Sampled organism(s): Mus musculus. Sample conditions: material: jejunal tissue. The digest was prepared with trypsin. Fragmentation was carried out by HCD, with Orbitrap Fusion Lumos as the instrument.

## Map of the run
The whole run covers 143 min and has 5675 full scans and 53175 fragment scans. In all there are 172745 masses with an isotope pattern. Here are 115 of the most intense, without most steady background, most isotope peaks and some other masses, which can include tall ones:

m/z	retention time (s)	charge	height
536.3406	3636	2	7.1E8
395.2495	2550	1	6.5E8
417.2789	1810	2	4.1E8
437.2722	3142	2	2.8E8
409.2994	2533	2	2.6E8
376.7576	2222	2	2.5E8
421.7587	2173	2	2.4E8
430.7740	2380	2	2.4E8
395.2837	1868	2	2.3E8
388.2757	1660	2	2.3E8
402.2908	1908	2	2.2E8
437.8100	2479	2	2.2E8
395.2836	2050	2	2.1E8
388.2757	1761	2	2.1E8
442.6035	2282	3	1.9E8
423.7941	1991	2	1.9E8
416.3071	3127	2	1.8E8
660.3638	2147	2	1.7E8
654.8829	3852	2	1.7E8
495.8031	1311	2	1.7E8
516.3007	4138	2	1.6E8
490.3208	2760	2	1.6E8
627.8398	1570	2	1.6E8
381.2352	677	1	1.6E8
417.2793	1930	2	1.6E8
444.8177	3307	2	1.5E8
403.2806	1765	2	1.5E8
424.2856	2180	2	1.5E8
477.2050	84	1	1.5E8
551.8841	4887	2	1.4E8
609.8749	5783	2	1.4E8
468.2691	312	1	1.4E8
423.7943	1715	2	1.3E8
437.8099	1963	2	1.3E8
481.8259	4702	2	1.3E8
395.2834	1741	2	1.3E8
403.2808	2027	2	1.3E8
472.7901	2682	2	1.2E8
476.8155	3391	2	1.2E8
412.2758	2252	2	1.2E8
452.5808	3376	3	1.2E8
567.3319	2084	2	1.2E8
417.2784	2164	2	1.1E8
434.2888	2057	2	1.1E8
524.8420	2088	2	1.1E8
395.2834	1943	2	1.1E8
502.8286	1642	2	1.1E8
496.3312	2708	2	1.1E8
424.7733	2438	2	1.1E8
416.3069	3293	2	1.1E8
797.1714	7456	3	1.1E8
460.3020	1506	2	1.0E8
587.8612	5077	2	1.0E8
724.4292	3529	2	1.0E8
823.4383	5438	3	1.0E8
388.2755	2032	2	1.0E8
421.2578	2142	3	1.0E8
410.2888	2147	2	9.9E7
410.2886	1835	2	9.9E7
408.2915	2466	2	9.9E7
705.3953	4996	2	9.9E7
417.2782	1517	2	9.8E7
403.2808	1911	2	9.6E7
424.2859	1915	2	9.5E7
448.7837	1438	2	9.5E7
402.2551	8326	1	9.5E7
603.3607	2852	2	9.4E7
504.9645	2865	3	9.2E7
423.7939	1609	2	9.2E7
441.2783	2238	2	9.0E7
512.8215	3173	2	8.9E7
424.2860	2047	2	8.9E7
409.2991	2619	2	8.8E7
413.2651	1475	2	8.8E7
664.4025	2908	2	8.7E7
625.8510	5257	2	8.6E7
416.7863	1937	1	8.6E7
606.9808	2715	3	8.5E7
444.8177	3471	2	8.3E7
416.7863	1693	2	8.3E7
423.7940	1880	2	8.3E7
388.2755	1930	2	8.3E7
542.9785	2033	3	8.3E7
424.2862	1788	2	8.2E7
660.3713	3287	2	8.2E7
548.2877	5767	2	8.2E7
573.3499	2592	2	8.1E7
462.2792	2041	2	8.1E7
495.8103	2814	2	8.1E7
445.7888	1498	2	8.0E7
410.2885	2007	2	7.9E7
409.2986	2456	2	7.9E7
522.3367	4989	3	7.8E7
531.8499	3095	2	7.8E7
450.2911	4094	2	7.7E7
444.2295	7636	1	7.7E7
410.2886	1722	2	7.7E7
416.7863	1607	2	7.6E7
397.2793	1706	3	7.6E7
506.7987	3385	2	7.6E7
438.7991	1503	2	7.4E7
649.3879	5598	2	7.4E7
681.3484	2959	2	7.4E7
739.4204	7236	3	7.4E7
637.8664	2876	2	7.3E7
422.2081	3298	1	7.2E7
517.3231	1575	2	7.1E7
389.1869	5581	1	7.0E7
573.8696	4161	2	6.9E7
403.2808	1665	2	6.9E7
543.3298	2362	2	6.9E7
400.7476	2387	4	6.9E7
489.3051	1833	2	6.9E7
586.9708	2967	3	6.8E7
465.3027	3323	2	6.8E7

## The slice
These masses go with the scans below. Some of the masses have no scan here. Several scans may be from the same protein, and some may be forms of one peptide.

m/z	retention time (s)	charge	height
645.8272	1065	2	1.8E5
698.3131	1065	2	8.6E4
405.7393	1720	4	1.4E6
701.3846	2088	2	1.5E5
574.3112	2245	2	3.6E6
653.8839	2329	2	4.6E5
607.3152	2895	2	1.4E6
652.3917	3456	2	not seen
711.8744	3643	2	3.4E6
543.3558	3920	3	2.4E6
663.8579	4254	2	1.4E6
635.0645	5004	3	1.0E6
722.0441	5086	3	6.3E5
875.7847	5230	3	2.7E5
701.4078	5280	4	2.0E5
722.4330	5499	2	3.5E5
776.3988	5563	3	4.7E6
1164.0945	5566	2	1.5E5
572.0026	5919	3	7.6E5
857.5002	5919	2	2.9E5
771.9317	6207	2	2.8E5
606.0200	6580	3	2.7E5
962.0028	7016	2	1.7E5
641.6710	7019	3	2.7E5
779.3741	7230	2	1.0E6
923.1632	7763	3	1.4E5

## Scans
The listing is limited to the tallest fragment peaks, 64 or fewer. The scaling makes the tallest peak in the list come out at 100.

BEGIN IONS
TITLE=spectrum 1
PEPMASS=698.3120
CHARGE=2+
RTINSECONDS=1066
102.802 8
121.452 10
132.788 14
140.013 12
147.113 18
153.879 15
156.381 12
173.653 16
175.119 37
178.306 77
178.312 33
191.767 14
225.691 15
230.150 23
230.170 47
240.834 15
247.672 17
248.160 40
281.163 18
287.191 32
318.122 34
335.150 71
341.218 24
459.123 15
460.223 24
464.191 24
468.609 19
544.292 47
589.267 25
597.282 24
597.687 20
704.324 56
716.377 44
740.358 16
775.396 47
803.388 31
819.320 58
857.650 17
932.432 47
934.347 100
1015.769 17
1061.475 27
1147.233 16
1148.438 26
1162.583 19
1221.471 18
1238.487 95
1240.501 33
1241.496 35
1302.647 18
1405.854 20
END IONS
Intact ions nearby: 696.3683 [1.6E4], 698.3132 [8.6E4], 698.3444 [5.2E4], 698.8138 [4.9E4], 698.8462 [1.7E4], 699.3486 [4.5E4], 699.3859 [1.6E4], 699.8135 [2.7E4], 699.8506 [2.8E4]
Proposed sequence: (tmt)-GQEC(cam)VEEC(cam)R
Certainty: 0.99
From: Receptor tyrosine-protein kinase erbB-2 (Erbb2, P70424)
Interpreted peaks: 175.119 is y1; 230.170 is cleaved tag; 287.191 is b1; 318.122 is y2-NH3; 335.150 is y2; 464.191 is y3; 544.292 is b3; 704.324 is b4; 775.396 is a5; 803.388 is b5; 932.432 is b6; 1061.475 is b7

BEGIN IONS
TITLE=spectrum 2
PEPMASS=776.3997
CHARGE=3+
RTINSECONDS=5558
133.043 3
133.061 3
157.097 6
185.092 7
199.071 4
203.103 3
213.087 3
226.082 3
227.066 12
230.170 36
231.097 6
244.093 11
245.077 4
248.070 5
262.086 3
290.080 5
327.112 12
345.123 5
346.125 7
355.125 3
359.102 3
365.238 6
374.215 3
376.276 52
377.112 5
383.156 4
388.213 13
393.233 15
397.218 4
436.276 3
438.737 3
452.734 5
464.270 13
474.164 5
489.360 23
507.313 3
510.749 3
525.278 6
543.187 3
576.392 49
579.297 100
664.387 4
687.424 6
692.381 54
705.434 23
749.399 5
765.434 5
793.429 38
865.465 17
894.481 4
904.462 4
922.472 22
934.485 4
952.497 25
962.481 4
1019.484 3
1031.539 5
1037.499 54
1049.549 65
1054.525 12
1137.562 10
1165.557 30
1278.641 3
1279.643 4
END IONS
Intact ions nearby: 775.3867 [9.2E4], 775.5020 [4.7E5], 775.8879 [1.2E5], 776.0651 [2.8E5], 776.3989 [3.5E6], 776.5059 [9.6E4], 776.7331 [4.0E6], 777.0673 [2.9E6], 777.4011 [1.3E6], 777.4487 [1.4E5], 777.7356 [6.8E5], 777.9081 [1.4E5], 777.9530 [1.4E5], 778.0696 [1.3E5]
Proposed sequence: (tmt)-YADLTEDQLPSC(cam)ESLK(tmt)
Certainty: 0.99
From: Phosphoglycerate mutase 1 (Pgam1, Q9DBJ1)
Interpreted peaks: 133.043 is imm C(cam); 157.097 is int PS-CO; 185.092 is int PS; 203.103 is int TE-CO; 213.087 is int TE-H2O; 227.066 is int ED-H2O; 230.170 is cleaved tag; 231.097 is int TE; 244.093 is int DQ; 245.077 is int ED; 248.070 is int SC(cam); 262.086 is int C(cam)E-CO; 290.080 is int C(cam)E; 327.112 is int PSC(cam)-H2O; 345.123 is int PSC(cam); 346.125 is int TED; 359.102 is int SC(cam)E-H2O; 365.238 is a1; 376.276 is y1; 377.112 is int SC(cam)E; 393.233 is b1; 436.276 is a2; 464.270 is b2; 474.164 is int PSC(cam)E; 489.360 is y2; 525.278 is y7++; 576.392 is y3; 579.297 is b3; 664.387 is a4; 687.424 is y4-H2O; 692.381 is b4; 705.434 is y4; 765.434 is a5; 793.429 is b5; 865.465 is y5; 894.481 is a6; 904.462 is b6-H2O; 922.472 is b6; 934.485 is y6-H2O; 952.497 is y6; 1019.484 is b7-H2O; 1031.539 is y7-H2O; 1037.499 is b7; 1049.549 is y7; 1137.562 is a8; 1165.557 is b8; 1278.641 is b9; 1279.643 is b9 13C

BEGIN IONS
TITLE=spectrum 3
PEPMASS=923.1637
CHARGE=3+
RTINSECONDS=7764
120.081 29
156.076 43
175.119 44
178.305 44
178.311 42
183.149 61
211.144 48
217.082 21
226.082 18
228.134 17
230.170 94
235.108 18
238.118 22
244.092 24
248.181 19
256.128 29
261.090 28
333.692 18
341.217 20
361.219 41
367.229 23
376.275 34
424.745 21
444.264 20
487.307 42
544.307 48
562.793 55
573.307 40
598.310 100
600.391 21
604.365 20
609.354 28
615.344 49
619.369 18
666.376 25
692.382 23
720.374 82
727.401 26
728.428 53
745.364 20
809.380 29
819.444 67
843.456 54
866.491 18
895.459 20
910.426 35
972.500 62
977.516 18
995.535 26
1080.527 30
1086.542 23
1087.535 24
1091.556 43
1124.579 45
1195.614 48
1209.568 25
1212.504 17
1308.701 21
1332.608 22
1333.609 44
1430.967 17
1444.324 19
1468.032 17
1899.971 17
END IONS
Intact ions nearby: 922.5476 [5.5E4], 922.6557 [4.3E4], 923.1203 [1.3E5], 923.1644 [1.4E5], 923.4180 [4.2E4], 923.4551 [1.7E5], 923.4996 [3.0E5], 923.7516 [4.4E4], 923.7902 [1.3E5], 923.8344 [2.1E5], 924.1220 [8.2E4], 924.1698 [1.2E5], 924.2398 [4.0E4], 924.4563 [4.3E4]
Proposed sequence: (tmt)-HLEGLSEEAIMELNLPTGIPIVY
Certainty: 0.90
From: Phosphoglycerate mutase 1 (Pgam1, Q9DBJ1)
Interpreted peaks: 230.170 is cleaved tag; 238.118 is int PTG-H2O; 256.128 is int PTG; 333.692 is b4++; 341.217 is int LNL; 367.229 is b1; 424.745 is b6-H2O++; 562.793 is b8++; 598.310 is b9++; 604.365 is y5; 609.354 is b3; 666.376 is b4; 720.374 is b11++; 866.491 is b6; 977.516 is b7-H2O; 995.535 is b7; 1124.579 is b8; 1195.614 is b9; 1308.701 is b10

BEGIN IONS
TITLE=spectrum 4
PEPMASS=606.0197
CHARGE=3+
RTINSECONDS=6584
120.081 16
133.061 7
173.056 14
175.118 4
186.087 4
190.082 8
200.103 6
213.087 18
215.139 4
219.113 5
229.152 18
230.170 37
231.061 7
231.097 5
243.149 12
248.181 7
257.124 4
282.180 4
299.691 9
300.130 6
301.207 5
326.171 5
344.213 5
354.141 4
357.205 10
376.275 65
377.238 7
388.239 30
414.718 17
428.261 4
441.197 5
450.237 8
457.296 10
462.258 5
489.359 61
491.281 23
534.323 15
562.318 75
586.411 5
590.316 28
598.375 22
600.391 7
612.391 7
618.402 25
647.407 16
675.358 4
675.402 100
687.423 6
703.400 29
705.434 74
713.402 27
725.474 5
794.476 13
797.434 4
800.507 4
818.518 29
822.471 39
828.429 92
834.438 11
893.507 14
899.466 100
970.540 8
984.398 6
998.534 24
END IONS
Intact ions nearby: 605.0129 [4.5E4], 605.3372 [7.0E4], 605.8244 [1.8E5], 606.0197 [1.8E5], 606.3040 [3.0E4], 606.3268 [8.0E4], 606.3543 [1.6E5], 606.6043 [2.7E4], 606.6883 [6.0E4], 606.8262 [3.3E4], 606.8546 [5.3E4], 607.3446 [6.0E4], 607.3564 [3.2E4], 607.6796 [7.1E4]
Proposed sequence: no reliable match

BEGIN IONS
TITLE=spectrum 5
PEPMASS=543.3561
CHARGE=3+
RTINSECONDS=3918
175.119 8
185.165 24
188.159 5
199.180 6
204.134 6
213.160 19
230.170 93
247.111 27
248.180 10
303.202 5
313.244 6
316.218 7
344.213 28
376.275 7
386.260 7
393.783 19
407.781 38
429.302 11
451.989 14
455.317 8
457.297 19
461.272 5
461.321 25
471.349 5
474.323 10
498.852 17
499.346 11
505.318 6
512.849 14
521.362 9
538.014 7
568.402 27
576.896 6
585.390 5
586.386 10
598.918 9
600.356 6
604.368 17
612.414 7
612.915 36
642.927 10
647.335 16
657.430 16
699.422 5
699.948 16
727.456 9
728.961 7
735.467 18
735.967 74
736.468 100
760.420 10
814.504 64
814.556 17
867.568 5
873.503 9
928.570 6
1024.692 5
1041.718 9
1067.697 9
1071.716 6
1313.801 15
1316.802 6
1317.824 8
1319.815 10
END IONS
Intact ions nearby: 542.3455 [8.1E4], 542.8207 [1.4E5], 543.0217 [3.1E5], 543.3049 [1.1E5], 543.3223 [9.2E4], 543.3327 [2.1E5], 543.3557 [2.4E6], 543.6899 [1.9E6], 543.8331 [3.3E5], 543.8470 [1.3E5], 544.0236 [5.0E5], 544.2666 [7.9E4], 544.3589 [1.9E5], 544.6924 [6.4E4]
Proposed sequence: (tmt)-NLK(tmt)PIK(tmt)PM
Certainty: 0.95
From: Phosphoglycerate mutase 1 (Pgam1, Q9DBJ1)
Interpreted peaks: 230.170 is cleaved tag; 247.111 is y2; 316.218 is a1; 344.213 is b1; 407.781 is b3++; 429.302 is a2; 457.297 is b2; 512.849 is b5++; 568.402 is int LK(tmt)P; 586.386 is y6++; 604.368 is y3; 642.927 is y7++; 814.504 is y5; 814.556 is b3; 1024.692 is b5

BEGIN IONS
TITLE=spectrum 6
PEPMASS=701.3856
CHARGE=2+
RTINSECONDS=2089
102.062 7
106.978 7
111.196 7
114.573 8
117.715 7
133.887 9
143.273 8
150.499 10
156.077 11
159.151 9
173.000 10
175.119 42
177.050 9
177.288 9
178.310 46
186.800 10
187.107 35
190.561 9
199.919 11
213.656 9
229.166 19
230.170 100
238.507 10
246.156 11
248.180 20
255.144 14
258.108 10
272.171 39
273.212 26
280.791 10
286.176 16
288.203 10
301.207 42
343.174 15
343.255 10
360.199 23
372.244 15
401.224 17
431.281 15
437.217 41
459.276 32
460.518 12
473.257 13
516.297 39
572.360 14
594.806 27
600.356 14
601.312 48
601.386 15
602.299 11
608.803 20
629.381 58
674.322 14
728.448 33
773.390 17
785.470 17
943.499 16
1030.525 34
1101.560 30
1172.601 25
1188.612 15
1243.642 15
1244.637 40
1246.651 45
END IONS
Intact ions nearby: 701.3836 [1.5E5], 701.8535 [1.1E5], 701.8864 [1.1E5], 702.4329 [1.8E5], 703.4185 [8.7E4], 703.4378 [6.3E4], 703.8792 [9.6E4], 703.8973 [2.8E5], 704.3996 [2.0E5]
Proposed sequence: (tmt)-AASGLVGQENAR
Certainty: 0.99
From: RuvB-like 1 (Ruvbl1, P60122)
Interpreted peaks: 175.119 is y1; 230.170 is cleaved tag; 246.156 is y2; 273.212 is a1; 301.207 is b1; 343.174 is y3-NH3; 360.199 is y3; 372.244 is b2; 431.281 is a3; 459.276 is b3; 516.297 is b4; 601.386 is a5; 629.381 is b5; 674.322 is y6; 728.448 is b6; 773.390 is y7; 785.470 is b7; 943.499 is y9; 1030.525 is y10; 1101.560 is y11

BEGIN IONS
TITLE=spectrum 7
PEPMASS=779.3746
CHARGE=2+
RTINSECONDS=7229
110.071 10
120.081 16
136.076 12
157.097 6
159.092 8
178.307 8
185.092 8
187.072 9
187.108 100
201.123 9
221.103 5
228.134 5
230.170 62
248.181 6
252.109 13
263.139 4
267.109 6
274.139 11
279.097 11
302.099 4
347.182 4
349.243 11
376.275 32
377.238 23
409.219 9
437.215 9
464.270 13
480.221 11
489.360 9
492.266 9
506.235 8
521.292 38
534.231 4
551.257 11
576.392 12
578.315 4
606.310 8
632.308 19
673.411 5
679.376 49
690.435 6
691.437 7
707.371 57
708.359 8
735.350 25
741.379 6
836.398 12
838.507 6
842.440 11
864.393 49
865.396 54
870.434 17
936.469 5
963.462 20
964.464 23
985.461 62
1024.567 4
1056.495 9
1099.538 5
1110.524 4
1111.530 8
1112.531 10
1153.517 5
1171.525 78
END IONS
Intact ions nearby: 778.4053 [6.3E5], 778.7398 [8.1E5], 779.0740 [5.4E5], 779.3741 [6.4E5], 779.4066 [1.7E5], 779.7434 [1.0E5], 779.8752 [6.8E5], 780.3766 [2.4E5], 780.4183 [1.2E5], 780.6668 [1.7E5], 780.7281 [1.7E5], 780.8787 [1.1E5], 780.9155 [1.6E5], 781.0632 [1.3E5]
Proposed sequence: (tmt)-FSGWYDADLSPA
Certainty: 0.99
From: Phosphoglycerate mutase 1 (Pgam1, Q9DBJ1)
Interpreted peaks: 120.081 is imm F; 136.076 is imm Y; 157.097 is int SP-CO; 159.092 is imm W; 185.092 is int SP; 187.072 is int DA; 187.108 is y2; 201.123 is int LS; 230.170 is cleaved tag; 274.139 is y3; 279.097 is int YD; 302.099 is int DAD; 349.243 is a1; 377.238 is b1; 464.270 is b2; 521.292 is b3; 679.376 is a4; 707.371 is b4; 842.440 is a5; 870.434 is b5; 985.461 is b6; 1056.495 is b7; 1153.517 is b8-H2O; 1171.525 is b8

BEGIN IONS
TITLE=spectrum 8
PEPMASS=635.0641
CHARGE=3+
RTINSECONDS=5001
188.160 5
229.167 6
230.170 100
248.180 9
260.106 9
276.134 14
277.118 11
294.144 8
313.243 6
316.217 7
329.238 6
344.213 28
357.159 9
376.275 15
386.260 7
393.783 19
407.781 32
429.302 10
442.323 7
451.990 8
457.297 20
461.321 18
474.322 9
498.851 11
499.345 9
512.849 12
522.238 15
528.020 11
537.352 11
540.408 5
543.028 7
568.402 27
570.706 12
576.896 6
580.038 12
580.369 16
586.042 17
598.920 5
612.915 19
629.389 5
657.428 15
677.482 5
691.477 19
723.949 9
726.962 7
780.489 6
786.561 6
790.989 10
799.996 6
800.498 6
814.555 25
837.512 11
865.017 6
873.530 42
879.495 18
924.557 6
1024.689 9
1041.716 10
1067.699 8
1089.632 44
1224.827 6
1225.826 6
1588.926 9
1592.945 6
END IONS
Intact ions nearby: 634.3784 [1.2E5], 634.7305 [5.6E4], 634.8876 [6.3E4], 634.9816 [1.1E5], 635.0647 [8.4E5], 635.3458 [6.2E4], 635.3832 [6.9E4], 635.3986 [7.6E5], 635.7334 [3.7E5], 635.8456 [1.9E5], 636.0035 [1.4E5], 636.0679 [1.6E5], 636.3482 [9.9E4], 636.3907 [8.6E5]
Relative to scan 5, the neutral mass is about 275.12 Da heavier. Recurring here: scan 5's b1, b2, b3, b3++, b5 and b5++. Moved by the same mass, divided by the ion's charge: scan 5's y2 to 522.238 (y4 here), y3 to 879.495 (y5 here), y5 to 1089.632 (y7 here), y6++ to 723.949 (y8++ here), y7++ to 780.489 (y9++ here).
Proposed sequence: (tmt)-NLK(tmt)PIK(tmt)PMQF
Certainty: 0.99
From: Phosphoglycerate mutase 1 (Pgam1, Q9DBJ1)
Interpreted peaks: 230.170 is cleaved tag; 276.134 is y2-H2O; 277.118 is y2-NH3; 294.144 is y2; 316.217 is a1; 344.213 is b1; 357.159 is int PMQ; 407.781 is b3++; 429.302 is a2; 457.297 is b2; 512.849 is b5++; 522.238 is y4; 568.402 is int LK(tmt)P; 629.389 is precursor-NH3+++; 691.477 is b6++; 723.949 is y8++; 780.489 is y9++; 786.561 is a3; 814.555 is b3; 879.495 is y5; 924.557 is int PIK(tmt)PMQ; 1024.689 is b5; 1089.632 is y7

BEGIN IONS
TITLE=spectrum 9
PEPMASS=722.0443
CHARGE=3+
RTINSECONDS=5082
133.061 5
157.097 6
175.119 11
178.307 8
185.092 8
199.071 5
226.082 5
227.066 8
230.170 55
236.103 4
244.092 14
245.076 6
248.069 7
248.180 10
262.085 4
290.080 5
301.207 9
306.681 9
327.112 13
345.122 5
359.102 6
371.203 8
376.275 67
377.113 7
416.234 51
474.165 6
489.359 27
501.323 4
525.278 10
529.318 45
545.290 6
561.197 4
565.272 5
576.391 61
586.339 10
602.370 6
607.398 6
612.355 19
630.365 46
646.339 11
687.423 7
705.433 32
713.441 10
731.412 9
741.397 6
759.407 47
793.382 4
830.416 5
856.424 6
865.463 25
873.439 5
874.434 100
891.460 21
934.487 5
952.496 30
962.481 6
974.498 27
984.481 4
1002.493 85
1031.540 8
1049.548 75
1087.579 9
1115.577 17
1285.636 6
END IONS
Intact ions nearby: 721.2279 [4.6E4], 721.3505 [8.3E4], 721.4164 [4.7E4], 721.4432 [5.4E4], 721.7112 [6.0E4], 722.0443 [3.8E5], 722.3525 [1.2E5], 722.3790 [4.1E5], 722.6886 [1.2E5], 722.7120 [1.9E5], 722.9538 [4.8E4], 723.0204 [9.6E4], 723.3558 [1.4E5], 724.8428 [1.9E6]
Against scan 2, the neutral mass is about 163.07 Da lighter. Recurring here: that scan's y1, y2, y3, y4, y5, y6, y7 and y7++. Shifted by that mass: that scan's b2 to 301.207 (b1 here), b3 to 416.234 (b2 here), b4 to 529.318 (b3 here), b5 to 630.365 (b4 here), b6 to 759.407 (b5 here).
Proposed sequence: (tmt)-ADLTEDQLPSC(cam)ESLK(tmt)
Certainty: 0.99
From: Phosphoglycerate mutase 1 (Pgam1, Q9DBJ1)
Interpreted peaks: 157.097 is int PS-CO; 185.092 is int PS; 227.066 is int ED-H2O; 230.170 is cleaved tag; 244.092 is int DQ; 245.076 is int ED; 248.069 is int SC(cam); 262.085 is int C(cam)E-CO; 290.080 is int C(cam)E; 301.207 is b1; 327.112 is int PSC(cam)-H2O; 345.122 is int PSC(cam); 359.102 is int SC(cam)E-H2O; 376.275 is y1; 377.113 is int SC(cam)E; 416.234 is b2; 474.165 is int PSC(cam)E; 489.359 is y2; 501.323 is a3; 525.278 is y7++; 529.318 is b3; 561.197 is int PSC(cam)ES; 576.391 is y3; 602.370 is a4; 612.355 is b4-H2O; 630.365 is b4; 687.423 is y4-H2O; 705.433 is y4; 731.412 is a5; 741.397 is b5-H2O; 759.407 is b5; 856.424 is b6-H2O; 865.463 is y5; 874.434 is b6; 934.487 is y6-H2O; 952.496 is y6; 974.498 is a7; 984.481 is b7-H2O; 1002.493 is b7; 1031.540 is y7-H2O; 1049.548 is y7; 1087.579 is a8; 1115.577 is b8

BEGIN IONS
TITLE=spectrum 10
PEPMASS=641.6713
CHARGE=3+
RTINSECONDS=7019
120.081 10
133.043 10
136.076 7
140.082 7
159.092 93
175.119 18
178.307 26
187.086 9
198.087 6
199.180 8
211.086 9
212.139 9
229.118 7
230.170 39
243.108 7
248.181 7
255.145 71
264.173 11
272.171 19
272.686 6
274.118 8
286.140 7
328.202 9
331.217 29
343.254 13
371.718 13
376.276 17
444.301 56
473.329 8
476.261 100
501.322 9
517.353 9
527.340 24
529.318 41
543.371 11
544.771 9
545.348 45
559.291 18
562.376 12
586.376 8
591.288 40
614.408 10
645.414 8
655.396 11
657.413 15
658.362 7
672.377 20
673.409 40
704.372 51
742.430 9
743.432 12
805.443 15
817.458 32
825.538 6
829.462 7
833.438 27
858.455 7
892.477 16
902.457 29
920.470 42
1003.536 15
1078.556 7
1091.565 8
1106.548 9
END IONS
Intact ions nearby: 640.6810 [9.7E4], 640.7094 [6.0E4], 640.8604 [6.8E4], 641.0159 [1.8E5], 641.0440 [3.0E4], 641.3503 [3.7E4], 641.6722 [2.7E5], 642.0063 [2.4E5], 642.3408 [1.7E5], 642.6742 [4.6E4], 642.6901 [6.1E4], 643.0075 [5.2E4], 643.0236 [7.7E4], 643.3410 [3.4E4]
Proposed sequence: (tmt)-TLTQC(cam)SWLLDGFPR
Certainty: 0.99
From: GTP:AMP phosphotransferase AK3, mitochondrial (Ak3, Q9WTP7)
Interpreted peaks: 120.081 is imm F; 133.043 is imm C(cam); 159.092 is imm W; 175.119 is y1; 229.118 is int LD; 230.170 is cleaved tag; 255.145 is y2-NH3; 272.171 is y2; 274.118 is int SW; 286.140 is int LDG; 331.217 is b1; 444.301 is b2; 476.261 is y4; 517.353 is a3; 527.340 is b3-H2O; 545.348 is b3; 591.288 is y5; 645.414 is a4; 655.396 is b4-H2O; 673.409 is b4; 704.372 is y6; 805.443 is a5; 817.458 is y7; 833.438 is b5; 892.477 is a6; 902.457 is b6-H2O; 920.470 is b6; 1003.536 is y8; 1078.556 is a7; 1106.548 is b7

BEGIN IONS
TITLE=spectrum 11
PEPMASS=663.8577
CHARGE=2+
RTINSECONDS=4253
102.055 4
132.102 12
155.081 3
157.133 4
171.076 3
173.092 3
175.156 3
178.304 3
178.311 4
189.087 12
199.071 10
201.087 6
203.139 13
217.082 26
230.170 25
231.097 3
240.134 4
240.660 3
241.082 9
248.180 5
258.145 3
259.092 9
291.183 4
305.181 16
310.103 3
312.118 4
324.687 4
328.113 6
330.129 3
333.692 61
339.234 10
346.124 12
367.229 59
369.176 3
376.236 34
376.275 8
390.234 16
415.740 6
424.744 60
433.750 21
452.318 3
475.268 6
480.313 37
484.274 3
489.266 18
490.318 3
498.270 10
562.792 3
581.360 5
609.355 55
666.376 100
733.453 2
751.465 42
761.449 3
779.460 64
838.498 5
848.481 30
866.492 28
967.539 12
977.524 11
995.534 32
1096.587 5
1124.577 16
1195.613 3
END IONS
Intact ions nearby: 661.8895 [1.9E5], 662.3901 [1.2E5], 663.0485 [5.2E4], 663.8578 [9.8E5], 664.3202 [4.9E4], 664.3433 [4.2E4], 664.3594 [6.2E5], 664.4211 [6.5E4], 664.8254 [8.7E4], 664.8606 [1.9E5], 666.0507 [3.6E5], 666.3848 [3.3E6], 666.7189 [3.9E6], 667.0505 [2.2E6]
Compared with scan 3, the neutral mass is about 1440.77 Da lighter. The peaks in common include scan 3's b1, b3, b4, b6, b7, b8, b8++ and b9.
Proposed sequence: (tmt)-HLEGLSEEAI
Certainty: 0.99
From: Phosphoglycerate mutase 1 (Pgam1, Q9DBJ1)
Interpreted peaks: 102.055 is imm E; 132.102 is y1; 173.092 is int EA-CO; 189.087 is int SE-CO; 199.071 is int SE-H2O; 201.087 is int EA; 203.139 is y2; 217.082 is int SE; 230.170 is cleaved tag; 231.097 is int EE-CO; 240.134 is int GLS-H2O; 241.082 is int EE-H2O; 258.145 is int GLS; 259.092 is int EE; 312.118 is int EEA-H2O; 328.113 is int SEE-H2O; 330.129 is int EEA; 339.234 is a1; 346.124 is int SEE; 367.229 is b1; 390.234 is b5++; 424.744 is b6-H2O++; 433.750 is b6++; 452.318 is a2; 480.313 is b2; 489.266 is b7-H2O++; 498.270 is b7++; 562.792 is b8++; 581.360 is a3; 609.355 is b3; 666.376 is b4; 751.465 is a5; 761.449 is b5-H2O; 779.460 is b5; 838.498 is a6; 848.481 is b6-H2O; 866.492 is b6; 967.539 is a7; 977.524 is b7-H2O; 995.534 is b7; 1096.587 is a8; 1124.577 is b8; 1195.613 is b9

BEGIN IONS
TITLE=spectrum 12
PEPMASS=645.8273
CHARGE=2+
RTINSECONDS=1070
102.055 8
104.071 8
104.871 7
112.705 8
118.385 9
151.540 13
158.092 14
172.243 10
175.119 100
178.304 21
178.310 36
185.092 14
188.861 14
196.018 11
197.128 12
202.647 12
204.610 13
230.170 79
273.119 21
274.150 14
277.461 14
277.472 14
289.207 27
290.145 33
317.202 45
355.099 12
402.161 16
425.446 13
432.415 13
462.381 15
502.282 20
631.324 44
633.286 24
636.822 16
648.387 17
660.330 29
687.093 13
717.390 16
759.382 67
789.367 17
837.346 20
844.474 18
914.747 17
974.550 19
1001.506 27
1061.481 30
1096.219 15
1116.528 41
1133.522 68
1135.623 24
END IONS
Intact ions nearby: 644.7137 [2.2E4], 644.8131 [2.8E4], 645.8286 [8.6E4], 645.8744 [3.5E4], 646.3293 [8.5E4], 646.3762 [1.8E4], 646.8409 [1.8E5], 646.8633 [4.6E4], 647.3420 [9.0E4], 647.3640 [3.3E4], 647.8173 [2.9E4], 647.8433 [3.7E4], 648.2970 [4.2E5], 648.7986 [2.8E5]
Proposed sequence: (tmt)-SGQEQIEDR
Certainty: 0.99
From: Huntingtin-interacting protein 1-related protein (Hip1r, Q9JKY5)
Interpreted peaks: 102.055 is imm E; 158.092 is y1-NH3; 175.119 is y1; 230.170 is cleaved tag; 273.119 is y2-NH3; 289.207 is a1; 290.145 is y2; 317.202 is b1; 402.161 is y3-NH3; 502.282 is b3; 631.324 is b4; 636.822 is precursor-H2O++; 660.330 is y5; 759.382 is b5; 789.367 is y6; 1001.506 is b7; 1116.528 is b8

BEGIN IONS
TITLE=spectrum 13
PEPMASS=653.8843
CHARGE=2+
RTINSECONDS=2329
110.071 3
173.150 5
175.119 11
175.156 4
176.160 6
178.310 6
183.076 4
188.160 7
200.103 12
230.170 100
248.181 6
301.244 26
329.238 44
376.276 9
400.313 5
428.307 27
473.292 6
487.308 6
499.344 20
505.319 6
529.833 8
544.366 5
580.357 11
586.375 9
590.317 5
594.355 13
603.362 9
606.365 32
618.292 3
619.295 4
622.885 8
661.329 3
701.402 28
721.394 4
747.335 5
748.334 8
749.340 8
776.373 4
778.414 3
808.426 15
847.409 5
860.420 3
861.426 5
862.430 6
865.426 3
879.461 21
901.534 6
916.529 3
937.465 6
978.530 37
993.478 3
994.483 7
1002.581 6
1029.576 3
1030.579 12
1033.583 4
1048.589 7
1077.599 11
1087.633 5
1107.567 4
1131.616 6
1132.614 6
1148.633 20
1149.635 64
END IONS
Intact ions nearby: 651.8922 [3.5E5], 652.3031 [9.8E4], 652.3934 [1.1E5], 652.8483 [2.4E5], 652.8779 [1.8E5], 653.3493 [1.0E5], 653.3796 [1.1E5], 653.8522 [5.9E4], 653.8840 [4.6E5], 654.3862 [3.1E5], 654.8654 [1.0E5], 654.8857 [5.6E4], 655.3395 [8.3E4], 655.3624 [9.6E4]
Proposed sequence: (tmt)-VVASDK(tmt)ET
Certainty: 0.99
From: Ribosomal protein eL22-like 1 (Rpl22l1, Q9D7S7)
Interpreted peaks: 230.170 is cleaved tag; 301.244 is a1; 329.238 is b1; 400.313 is a2; 428.307 is b2; 499.344 is b3; 529.833 is b6++; 586.375 is b4; 594.355 is b7++; 606.365 is y3; 701.402 is b5; 721.394 is y4; 808.426 is y5; 862.430 is y6-NH3; 879.461 is y6; 978.530 is y7

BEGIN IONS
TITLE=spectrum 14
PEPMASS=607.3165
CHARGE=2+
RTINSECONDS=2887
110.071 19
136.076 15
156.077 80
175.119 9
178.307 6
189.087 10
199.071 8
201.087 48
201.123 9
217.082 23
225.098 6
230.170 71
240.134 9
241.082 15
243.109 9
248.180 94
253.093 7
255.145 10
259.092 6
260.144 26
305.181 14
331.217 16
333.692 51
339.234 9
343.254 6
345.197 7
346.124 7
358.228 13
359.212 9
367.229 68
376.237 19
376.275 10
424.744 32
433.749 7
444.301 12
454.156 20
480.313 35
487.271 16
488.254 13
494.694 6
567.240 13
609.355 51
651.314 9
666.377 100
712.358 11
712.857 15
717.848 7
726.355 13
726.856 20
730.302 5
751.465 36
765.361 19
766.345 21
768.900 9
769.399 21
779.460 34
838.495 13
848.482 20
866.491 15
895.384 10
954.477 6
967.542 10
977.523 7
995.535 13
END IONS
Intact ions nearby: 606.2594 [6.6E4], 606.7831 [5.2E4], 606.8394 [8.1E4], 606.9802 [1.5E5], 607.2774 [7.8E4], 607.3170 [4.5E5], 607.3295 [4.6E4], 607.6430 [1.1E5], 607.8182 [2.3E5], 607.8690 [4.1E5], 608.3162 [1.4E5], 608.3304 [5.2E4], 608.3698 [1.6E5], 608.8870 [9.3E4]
Against scan 11, the neutral mass is about 113.08 Da lighter. Shared peaks include scan 11's b1, b2, b3, b4, b5, b6, b6++ and b7. Moved by the same mass, divided by the ion's charge: that scan's b5++ to 333.692 (b4++ here).
Proposed sequence: (tmt)-HLEGLSEEA
Certainty: 0.99
From: Phosphoglycerate mutase 1 (Pgam1, Q9DBJ1)
Interpreted peaks: 110.071 is imm H; 201.087 is y2-H2O; 230.170 is cleaved tag; 333.692 is b4++; 339.234 is a1; 346.124 is int SEE; 367.229 is b1; 424.744 is b6-H2O++; 433.749 is b6++; 480.313 is b2; 609.355 is b3; 666.377 is b4; 751.465 is a5; 779.460 is b5; 838.495 is a6; 848.482 is b6-H2O; 866.491 is b6; 967.542 is a7; 977.523 is b7-H2O; 995.535 is b7

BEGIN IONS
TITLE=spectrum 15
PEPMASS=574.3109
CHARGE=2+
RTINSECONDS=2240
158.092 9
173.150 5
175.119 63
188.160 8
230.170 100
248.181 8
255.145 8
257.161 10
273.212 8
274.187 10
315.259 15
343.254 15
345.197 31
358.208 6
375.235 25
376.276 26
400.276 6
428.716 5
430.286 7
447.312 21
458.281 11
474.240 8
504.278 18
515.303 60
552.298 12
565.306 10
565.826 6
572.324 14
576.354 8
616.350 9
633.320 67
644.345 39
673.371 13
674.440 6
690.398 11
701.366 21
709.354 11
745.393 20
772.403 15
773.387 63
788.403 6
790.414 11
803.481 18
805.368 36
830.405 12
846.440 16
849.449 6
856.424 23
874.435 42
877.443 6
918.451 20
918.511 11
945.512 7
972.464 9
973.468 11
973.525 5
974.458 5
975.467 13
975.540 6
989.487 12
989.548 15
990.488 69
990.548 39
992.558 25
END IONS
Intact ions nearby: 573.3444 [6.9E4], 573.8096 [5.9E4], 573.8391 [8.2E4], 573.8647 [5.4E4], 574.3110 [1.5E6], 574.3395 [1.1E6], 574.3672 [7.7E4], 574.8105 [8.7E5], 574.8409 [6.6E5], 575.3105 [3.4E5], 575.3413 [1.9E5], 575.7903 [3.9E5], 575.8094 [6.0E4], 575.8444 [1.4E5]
Proposed sequence: (tmt)-LGDEETVR
Certainty: 0.99
From: Phosphoglycerate mutase 1 (Pgam1, Q9DBJ1) (or a close relative)
Interpreted peaks: 158.092 is y1-NH3; 175.119 is y1; 230.170 is cleaved tag; 257.161 is y2-NH3; 274.187 is y2; 315.259 is a1; 343.254 is b1; 358.208 is y3-NH3; 375.235 is y3; 400.276 is b2; 504.278 is y4; 515.303 is b3; 565.306 is precursor-H2O++; 616.350 is a4; 633.320 is y5; 644.345 is b4; 745.393 is a5; 773.387 is b5; 805.368 is y7; 846.440 is a6; 856.424 is b6-H2O; 874.435 is b6

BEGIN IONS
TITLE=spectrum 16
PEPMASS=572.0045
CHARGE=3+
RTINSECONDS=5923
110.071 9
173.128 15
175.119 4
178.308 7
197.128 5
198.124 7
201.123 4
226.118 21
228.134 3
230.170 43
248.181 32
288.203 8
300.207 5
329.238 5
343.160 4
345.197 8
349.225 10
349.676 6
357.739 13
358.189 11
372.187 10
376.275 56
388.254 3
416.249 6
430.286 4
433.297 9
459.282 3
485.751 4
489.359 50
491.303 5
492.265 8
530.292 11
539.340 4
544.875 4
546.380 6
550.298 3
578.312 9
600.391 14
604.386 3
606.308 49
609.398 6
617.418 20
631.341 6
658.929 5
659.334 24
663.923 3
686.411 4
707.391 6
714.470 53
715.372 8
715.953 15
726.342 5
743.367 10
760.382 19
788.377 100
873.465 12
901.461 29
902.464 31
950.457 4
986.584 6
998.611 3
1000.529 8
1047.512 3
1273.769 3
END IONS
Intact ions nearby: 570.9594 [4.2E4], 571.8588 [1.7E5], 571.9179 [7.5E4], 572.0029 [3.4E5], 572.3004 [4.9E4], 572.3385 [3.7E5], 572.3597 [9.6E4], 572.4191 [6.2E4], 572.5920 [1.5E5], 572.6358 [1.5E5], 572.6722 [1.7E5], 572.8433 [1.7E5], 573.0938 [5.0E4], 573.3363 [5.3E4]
Proposed sequence: (tmt)-WNEEIVPQIK(tmt)
Certainty: 0.99
From: Phosphoglycerate mutase 1 (Pgam1, Q9DBJ1)
Interpreted peaks: 197.128 is int VP; 198.124 is int PQ-CO; 226.118 is int PQ; 230.170 is cleaved tag; 349.225 is y4-NH3++; 357.739 is y4++; 376.275 is y1; 388.254 is a1; 416.249 is b1; 489.359 is y2; 530.292 is b2; 600.391 is y3-NH3; 617.418 is y3; 631.341 is a3; 659.334 is b3; 714.470 is y4; 760.382 is a4; 788.377 is b4; 873.465 is a5; 901.461 is b5; 902.464 is b5 13C; 1000.529 is b6

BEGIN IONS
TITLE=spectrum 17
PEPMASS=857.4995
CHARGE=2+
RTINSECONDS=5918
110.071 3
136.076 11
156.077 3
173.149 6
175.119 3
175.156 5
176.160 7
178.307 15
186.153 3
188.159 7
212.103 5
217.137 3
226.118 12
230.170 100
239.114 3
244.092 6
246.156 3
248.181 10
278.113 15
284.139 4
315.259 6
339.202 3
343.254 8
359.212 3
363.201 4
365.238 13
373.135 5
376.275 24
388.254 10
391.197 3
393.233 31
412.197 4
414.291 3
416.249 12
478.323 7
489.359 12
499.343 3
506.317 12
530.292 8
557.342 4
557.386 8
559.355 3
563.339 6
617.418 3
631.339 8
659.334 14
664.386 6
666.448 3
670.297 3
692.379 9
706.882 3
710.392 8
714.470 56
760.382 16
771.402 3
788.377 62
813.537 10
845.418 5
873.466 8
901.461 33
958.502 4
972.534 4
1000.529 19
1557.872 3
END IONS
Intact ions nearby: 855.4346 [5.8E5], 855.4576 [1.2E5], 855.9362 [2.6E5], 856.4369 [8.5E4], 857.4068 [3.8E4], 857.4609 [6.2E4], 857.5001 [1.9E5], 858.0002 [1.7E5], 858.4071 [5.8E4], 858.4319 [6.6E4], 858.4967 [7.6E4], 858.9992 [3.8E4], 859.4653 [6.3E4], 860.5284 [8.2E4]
Same neutral mass as scan 16, at another charge and at about the same time. Shared peaks include scan 16's b3, b4, b5, b6, y1, y2, y3 and y4.
Proposed sequence: (tmt)-WNEEIVPQIK(tmt)
Certainty: 0.99
From: Phosphoglycerate mutase 1 (Pgam1, Q9DBJ1)
Interpreted peaks: 230.170 is cleaved tag; 339.202 is int PQI; 373.135 is int NEE; 376.275 is y1; 388.254 is a1; 416.249 is b1; 489.359 is y2; 530.292 is b2; 617.418 is y3; 631.339 is a3; 659.334 is b3; 714.470 is y4; 760.382 is a4; 788.377 is b4; 813.537 is y5; 873.466 is a5; 901.461 is b5; 972.534 is a6; 1000.529 is b6

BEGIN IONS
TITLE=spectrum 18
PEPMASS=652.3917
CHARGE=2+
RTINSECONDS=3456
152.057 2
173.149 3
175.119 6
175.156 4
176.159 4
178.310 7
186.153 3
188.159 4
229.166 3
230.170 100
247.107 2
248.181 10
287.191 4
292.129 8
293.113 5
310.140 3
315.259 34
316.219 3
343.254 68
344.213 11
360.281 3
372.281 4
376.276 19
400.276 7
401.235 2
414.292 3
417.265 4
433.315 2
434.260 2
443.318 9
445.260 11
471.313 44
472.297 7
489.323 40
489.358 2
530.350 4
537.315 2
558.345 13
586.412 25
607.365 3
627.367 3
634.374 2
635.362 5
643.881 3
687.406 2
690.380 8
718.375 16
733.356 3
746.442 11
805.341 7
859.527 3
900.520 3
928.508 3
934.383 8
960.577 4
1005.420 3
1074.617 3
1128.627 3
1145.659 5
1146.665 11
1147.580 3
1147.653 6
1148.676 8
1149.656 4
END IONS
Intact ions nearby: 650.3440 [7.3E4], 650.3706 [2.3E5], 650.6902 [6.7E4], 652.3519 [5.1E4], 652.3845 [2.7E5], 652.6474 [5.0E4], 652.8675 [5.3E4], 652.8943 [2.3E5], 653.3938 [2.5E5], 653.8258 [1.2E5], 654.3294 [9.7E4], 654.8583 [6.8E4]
Proposed sequence: (tmt)-NTLC(cam)PIK(tmt)
Certainty: 0.99
From: Organic solute transporter subunit alpha (Slc51a, Q8R000)
Interpreted peaks: 230.170 is cleaved tag; 316.219 is a1; 344.213 is b1; 376.276 is y1; 417.265 is a2; 445.260 is b2; 489.358 is y2; 530.350 is a3; 558.345 is b3; 586.412 is y3; 643.881 is precursor-NH3++; 690.380 is a4; 718.375 is b4; 746.442 is y4; 859.527 is y5; 900.520 is a6; 928.508 is b6; 960.577 is y6

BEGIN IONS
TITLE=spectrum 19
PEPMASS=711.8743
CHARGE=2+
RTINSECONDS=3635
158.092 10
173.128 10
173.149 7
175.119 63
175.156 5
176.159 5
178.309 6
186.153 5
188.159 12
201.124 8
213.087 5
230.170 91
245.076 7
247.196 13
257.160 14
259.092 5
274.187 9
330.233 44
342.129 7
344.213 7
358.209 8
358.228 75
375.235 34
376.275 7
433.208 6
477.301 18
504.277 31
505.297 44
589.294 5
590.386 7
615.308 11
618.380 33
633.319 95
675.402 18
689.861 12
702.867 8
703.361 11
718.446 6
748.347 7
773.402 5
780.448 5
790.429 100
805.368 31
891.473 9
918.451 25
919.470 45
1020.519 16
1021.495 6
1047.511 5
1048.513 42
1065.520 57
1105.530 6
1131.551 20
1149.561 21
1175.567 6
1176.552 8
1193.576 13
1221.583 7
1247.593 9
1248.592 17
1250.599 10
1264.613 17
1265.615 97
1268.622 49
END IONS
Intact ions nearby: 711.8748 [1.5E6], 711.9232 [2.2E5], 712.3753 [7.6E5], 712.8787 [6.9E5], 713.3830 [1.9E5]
Compared with scan 15, this peptide measures about 275.13 Da heavier. The peaks in common include scan 15's y1, y2, y3, y4, y5 and y7. Moved by the same mass: that scan's b1 to 618.380 (b3 here), b2 to 675.402 (b4 here), b3 to 790.429 (b5 here), b4 to 919.470 (b6 here), b5 to 1048.513 (b7 here).
Proposed sequence: (tmt)-QFLGDEETVR
Certainty: 0.99
From: Phosphoglycerate mutase 1 (Pgam1, Q9DBJ1)
Interpreted peaks: 158.092 is y1-NH3; 173.128 is int TV-CO; 175.119 is y1; 201.124 is int TV; 230.170 is cleaved tag; 245.076 is int DE; 257.160 is y2-NH3; 259.092 is int EE; 274.187 is y2; 330.233 is a1; 358.209 is y3-NH3; 358.228 is b1; 375.235 is y3; 433.208 is int FLGD; 477.301 is a2; 504.277 is y4; 505.297 is b2; 590.386 is a3; 615.308 is y5-H2O; 618.380 is b3; 633.319 is y5; 675.402 is b4; 702.867 is precursor-H2O++; 703.361 is precursor-NH3++; 748.347 is y6; 773.402 is b5-NH3; 790.429 is b5; 805.368 is y7; 891.473 is a6; 918.451 is y8; 919.470 is b6; 1020.519 is a7; 1047.511 is y9-H2O; 1048.513 is b7; 1065.520 is y9; 1131.551 is b8-H2O; 1149.561 is b8

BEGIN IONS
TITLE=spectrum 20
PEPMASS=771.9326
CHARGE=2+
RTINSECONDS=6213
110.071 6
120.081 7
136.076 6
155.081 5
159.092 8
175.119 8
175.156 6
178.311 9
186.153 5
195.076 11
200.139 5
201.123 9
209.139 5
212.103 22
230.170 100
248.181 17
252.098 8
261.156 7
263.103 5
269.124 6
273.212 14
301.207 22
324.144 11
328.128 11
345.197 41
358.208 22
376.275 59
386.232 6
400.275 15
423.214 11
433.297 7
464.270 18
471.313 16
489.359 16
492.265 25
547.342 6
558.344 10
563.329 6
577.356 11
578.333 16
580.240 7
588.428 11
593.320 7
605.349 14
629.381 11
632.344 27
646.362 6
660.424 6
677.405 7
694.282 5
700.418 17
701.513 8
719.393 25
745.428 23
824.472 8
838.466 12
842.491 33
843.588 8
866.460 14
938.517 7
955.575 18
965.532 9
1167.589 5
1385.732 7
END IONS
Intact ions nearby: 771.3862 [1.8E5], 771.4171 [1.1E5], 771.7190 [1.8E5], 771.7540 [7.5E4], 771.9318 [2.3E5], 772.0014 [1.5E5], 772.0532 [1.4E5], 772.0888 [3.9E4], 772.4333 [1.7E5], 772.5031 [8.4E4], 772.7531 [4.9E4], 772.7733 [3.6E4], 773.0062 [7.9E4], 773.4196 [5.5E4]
Proposed sequence: (tmt)-DFINFVSDK(tmt)
Certainty: 0.99
From: Thioredoxin-related transmembrane protein 1 (Tmx1, Q8VBT0)
Interpreted peaks: 120.081 is imm F; 230.170 is cleaved tag; 345.197 is b1; 376.275 is y1; 464.270 is a2; 492.265 is b2; 577.356 is a3; 578.333 is y3; 605.349 is b3; 677.405 is y4; 719.393 is b4; 824.472 is y5; 838.466 is a5; 866.460 is b5; 938.517 is y6; 965.532 is b6; 1167.589 is b8

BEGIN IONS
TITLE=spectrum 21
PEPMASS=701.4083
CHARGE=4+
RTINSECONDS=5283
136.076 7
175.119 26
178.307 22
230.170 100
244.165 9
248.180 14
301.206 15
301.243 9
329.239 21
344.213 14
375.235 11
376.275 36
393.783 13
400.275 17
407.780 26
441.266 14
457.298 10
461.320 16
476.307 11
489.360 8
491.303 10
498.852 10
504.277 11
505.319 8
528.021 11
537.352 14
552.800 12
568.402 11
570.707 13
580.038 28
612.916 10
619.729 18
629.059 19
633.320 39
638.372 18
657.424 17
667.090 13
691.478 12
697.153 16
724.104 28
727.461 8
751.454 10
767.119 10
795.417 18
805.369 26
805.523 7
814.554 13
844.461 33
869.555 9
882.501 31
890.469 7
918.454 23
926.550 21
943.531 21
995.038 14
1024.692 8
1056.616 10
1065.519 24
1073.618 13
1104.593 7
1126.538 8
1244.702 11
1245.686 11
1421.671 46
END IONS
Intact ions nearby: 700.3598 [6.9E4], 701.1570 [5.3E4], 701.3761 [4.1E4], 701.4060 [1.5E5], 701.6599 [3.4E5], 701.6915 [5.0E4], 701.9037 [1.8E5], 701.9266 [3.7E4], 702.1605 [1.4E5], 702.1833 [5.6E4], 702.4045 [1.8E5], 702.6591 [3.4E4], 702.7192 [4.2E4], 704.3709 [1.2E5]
Against scan 8, this peptide measures about 899.43 Da heavier. Recurring here: that scan's b1, b2, b3, b3++, b5 and b6++. Moved by the same mass: scan 8's y4 to 1421.671 (y12 here).
Proposed sequence: (tmt)-NLK(tmt)PIK(tmt)PMQFLGDEETVR
Certainty: 0.99
From: Phosphoglycerate mutase 1 (Pgam1, Q9DBJ1)
Interpreted peaks: 175.119 is y1; 230.170 is cleaved tag; 344.213 is b1; 375.235 is y3; 407.780 is b3++; 457.298 is b2; 461.320 is b6+++; 504.277 is y4; 537.352 is b8+++; 568.402 is int LK(tmt)P; 580.038 is b9+++; 629.059 is b10+++; 633.320 is y5; 691.478 is b6++; 697.153 is precursor-NH3++++; 724.104 is b13+++; 767.119 is b14+++; 805.369 is y7; 805.523 is b8++; 814.554 is b3; 869.555 is b9++; 918.454 is y8; 995.038 is y15++; 1024.692 is b5; 1065.519 is y9; 1421.671 is y12

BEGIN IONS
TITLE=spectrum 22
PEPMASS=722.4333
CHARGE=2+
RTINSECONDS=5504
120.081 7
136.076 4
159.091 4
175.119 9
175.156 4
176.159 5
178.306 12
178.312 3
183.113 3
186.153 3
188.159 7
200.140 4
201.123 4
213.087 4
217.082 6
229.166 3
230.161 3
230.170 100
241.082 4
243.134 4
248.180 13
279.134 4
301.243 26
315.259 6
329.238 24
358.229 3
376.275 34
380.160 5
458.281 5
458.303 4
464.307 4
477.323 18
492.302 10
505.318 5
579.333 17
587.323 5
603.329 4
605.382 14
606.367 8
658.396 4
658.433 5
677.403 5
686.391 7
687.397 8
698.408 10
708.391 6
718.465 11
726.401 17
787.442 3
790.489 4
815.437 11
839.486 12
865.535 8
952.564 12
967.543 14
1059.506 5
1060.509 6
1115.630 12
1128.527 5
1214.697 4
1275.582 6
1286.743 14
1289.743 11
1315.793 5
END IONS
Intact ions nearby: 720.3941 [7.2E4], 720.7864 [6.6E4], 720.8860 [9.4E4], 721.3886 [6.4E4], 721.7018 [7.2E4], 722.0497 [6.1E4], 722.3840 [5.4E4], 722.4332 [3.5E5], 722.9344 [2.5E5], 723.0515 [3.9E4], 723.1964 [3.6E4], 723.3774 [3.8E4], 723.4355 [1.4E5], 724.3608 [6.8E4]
Proposed sequence: (tmt)-VYSFLQTK(tmt)
Certainty: 0.99
From: GTP:AMP phosphotransferase AK3, mitochondrial (Ak3, Q9WTP7)
Interpreted peaks: 120.081 is imm F; 136.076 is imm Y; 230.170 is cleaved tag; 301.243 is a1; 329.238 is b1; 376.275 is y1; 464.307 is a2; 477.323 is y2; 492.302 is b2; 579.333 is b3; 605.382 is y3; 698.408 is a4; 708.391 is b4-H2O; 718.465 is y4; 726.401 is b4; 839.486 is b5; 865.535 is y5; 952.564 is y6; 967.543 is b6; 1115.630 is y7

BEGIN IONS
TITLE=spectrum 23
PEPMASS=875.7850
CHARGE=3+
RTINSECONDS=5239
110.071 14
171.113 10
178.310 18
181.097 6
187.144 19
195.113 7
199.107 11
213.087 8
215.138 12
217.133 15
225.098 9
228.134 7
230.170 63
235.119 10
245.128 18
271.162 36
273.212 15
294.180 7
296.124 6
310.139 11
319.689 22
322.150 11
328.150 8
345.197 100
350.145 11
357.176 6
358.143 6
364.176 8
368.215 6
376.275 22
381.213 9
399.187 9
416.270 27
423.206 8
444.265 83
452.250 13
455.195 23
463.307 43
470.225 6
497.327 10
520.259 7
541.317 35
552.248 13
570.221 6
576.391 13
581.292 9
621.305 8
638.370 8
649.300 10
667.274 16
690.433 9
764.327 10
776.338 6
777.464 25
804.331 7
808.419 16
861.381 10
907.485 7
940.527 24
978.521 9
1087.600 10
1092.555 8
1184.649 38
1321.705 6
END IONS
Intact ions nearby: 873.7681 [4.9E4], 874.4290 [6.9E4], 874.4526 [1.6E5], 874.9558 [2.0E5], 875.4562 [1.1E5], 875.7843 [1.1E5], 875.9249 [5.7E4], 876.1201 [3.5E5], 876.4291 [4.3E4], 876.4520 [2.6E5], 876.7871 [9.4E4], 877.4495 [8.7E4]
Proposed sequence: (tmt)-DVPPPPMEPDHPFYSNISK(tmt)
Certainty: 0.99
From: Phosphoglycerate mutase 1 (Pgam1, Q9DBJ1)
Interpreted peaks: 110.071 is imm H; 195.113 is int PP; 213.087 is int PD; 217.133 is int PF-CO; 228.134 is int NI; 230.170 is cleaved tag; 235.119 is int HP; 245.128 is int PF; 294.180 is int VPP; 345.197 is b1; 350.145 is int PDH; 358.143 is int PME; 376.275 is y1; 416.270 is a2; 423.206 is int PPPM; 444.265 is b2; 455.195 is int PPME; 463.307 is y2; 520.259 is int PPPPM; 541.317 is b3; 552.248 is int PPPME; 570.221 is int PMEPD; 576.391 is y3; 638.370 is b4; 649.300 is int PPPPME; 667.274 is int PPMEPD; 690.433 is y4; 777.464 is y5; 940.527 is y6; 1087.600 is y7; 1092.555 is b8; 1184.649 is y8; 1321.705 is y9

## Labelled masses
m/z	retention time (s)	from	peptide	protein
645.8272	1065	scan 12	(tmt)-SGQEQIEDR	Hip1r
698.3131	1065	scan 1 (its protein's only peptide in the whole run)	(tmt)-GQEC(cam)VEEC(cam)R	Erbb2 (rests on one peptide)
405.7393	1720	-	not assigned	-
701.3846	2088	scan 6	(tmt)-AASGLVGQENAR	Ruvbl1
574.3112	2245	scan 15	(tmt)-LGDEETVR	Pgam1 (or a close relative)
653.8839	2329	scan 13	(tmt)-VVASDK(tmt)ET	Rpl22l1
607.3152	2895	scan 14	(tmt)-HLEGLSEEA	Pgam1
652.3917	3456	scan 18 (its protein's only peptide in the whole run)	(tmt)-NTLC(cam)PIK(tmt)	Slc51a (rests on one peptide)
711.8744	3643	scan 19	(tmt)-QFLGDEETVR	Pgam1
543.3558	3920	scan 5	(tmt)-NLK(tmt)PIK(tmt)PM	Pgam1
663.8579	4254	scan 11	(tmt)-HLEGLSEEAI	Pgam1
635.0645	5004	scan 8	(tmt)-NLK(tmt)PIK(tmt)PMQF	Pgam1
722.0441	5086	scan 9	(tmt)-ADLTEDQLPSC(cam)ESLK(tmt)	Pgam1
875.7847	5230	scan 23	(tmt)-DVPPPPMEPDHPFYSNISK(tmt)	Pgam1
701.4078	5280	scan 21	(tmt)-NLK(tmt)PIK(tmt)PMQFLGDEETVR	Pgam1
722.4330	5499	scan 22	(tmt)-VYSFLQTK(tmt)	Ak3
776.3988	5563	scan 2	(tmt)-YADLTEDQLPSC(cam)ESLK(tmt)	Pgam1
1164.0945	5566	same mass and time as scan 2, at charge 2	(tmt)-YADLTEDQLPSC(cam)ESLK(tmt)	Pgam1
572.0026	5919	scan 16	(tmt)-WNEEIVPQIK(tmt)	Pgam1
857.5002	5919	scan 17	(tmt)-WNEEIVPQIK(tmt)	Pgam1
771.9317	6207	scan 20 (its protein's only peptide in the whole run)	(tmt)-DFINFVSDK(tmt)	Tmx1 (rests on one peptide)
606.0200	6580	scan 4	not assigned	-
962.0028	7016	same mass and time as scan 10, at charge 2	(tmt)-TLTQC(cam)SWLLDGFPR	Ak3
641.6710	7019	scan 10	(tmt)-TLTQC(cam)SWLLDGFPR	Ak3
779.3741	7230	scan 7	(tmt)-FSGWYDADLSPA	Pgam1
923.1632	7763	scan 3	(tmt)-HLEGLSEEAIMELNLPTGIPIVY	Pgam1

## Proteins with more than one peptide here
- Scans 2, 3, 5, 7, 8, 9, 11, 14, 15, 16, 17, 19, 21 and 23: 13 peptides of Phosphoglycerate mutase 1 (Pgam1, Q9DBJ1). These scans cover residues 22-33, 120-138, 142-157, 167-176, 196-218 and 223-240 of its 254 residues. 1 of the peptides could also come from a close relative.
- Scans 10 and 22: 2 peptides of GTP:AMP phosphotransferase AK3, mitochondrial (Ak3, Q9WTP7). These scans cover residues 81-94 and 208-215 of its 227 residues.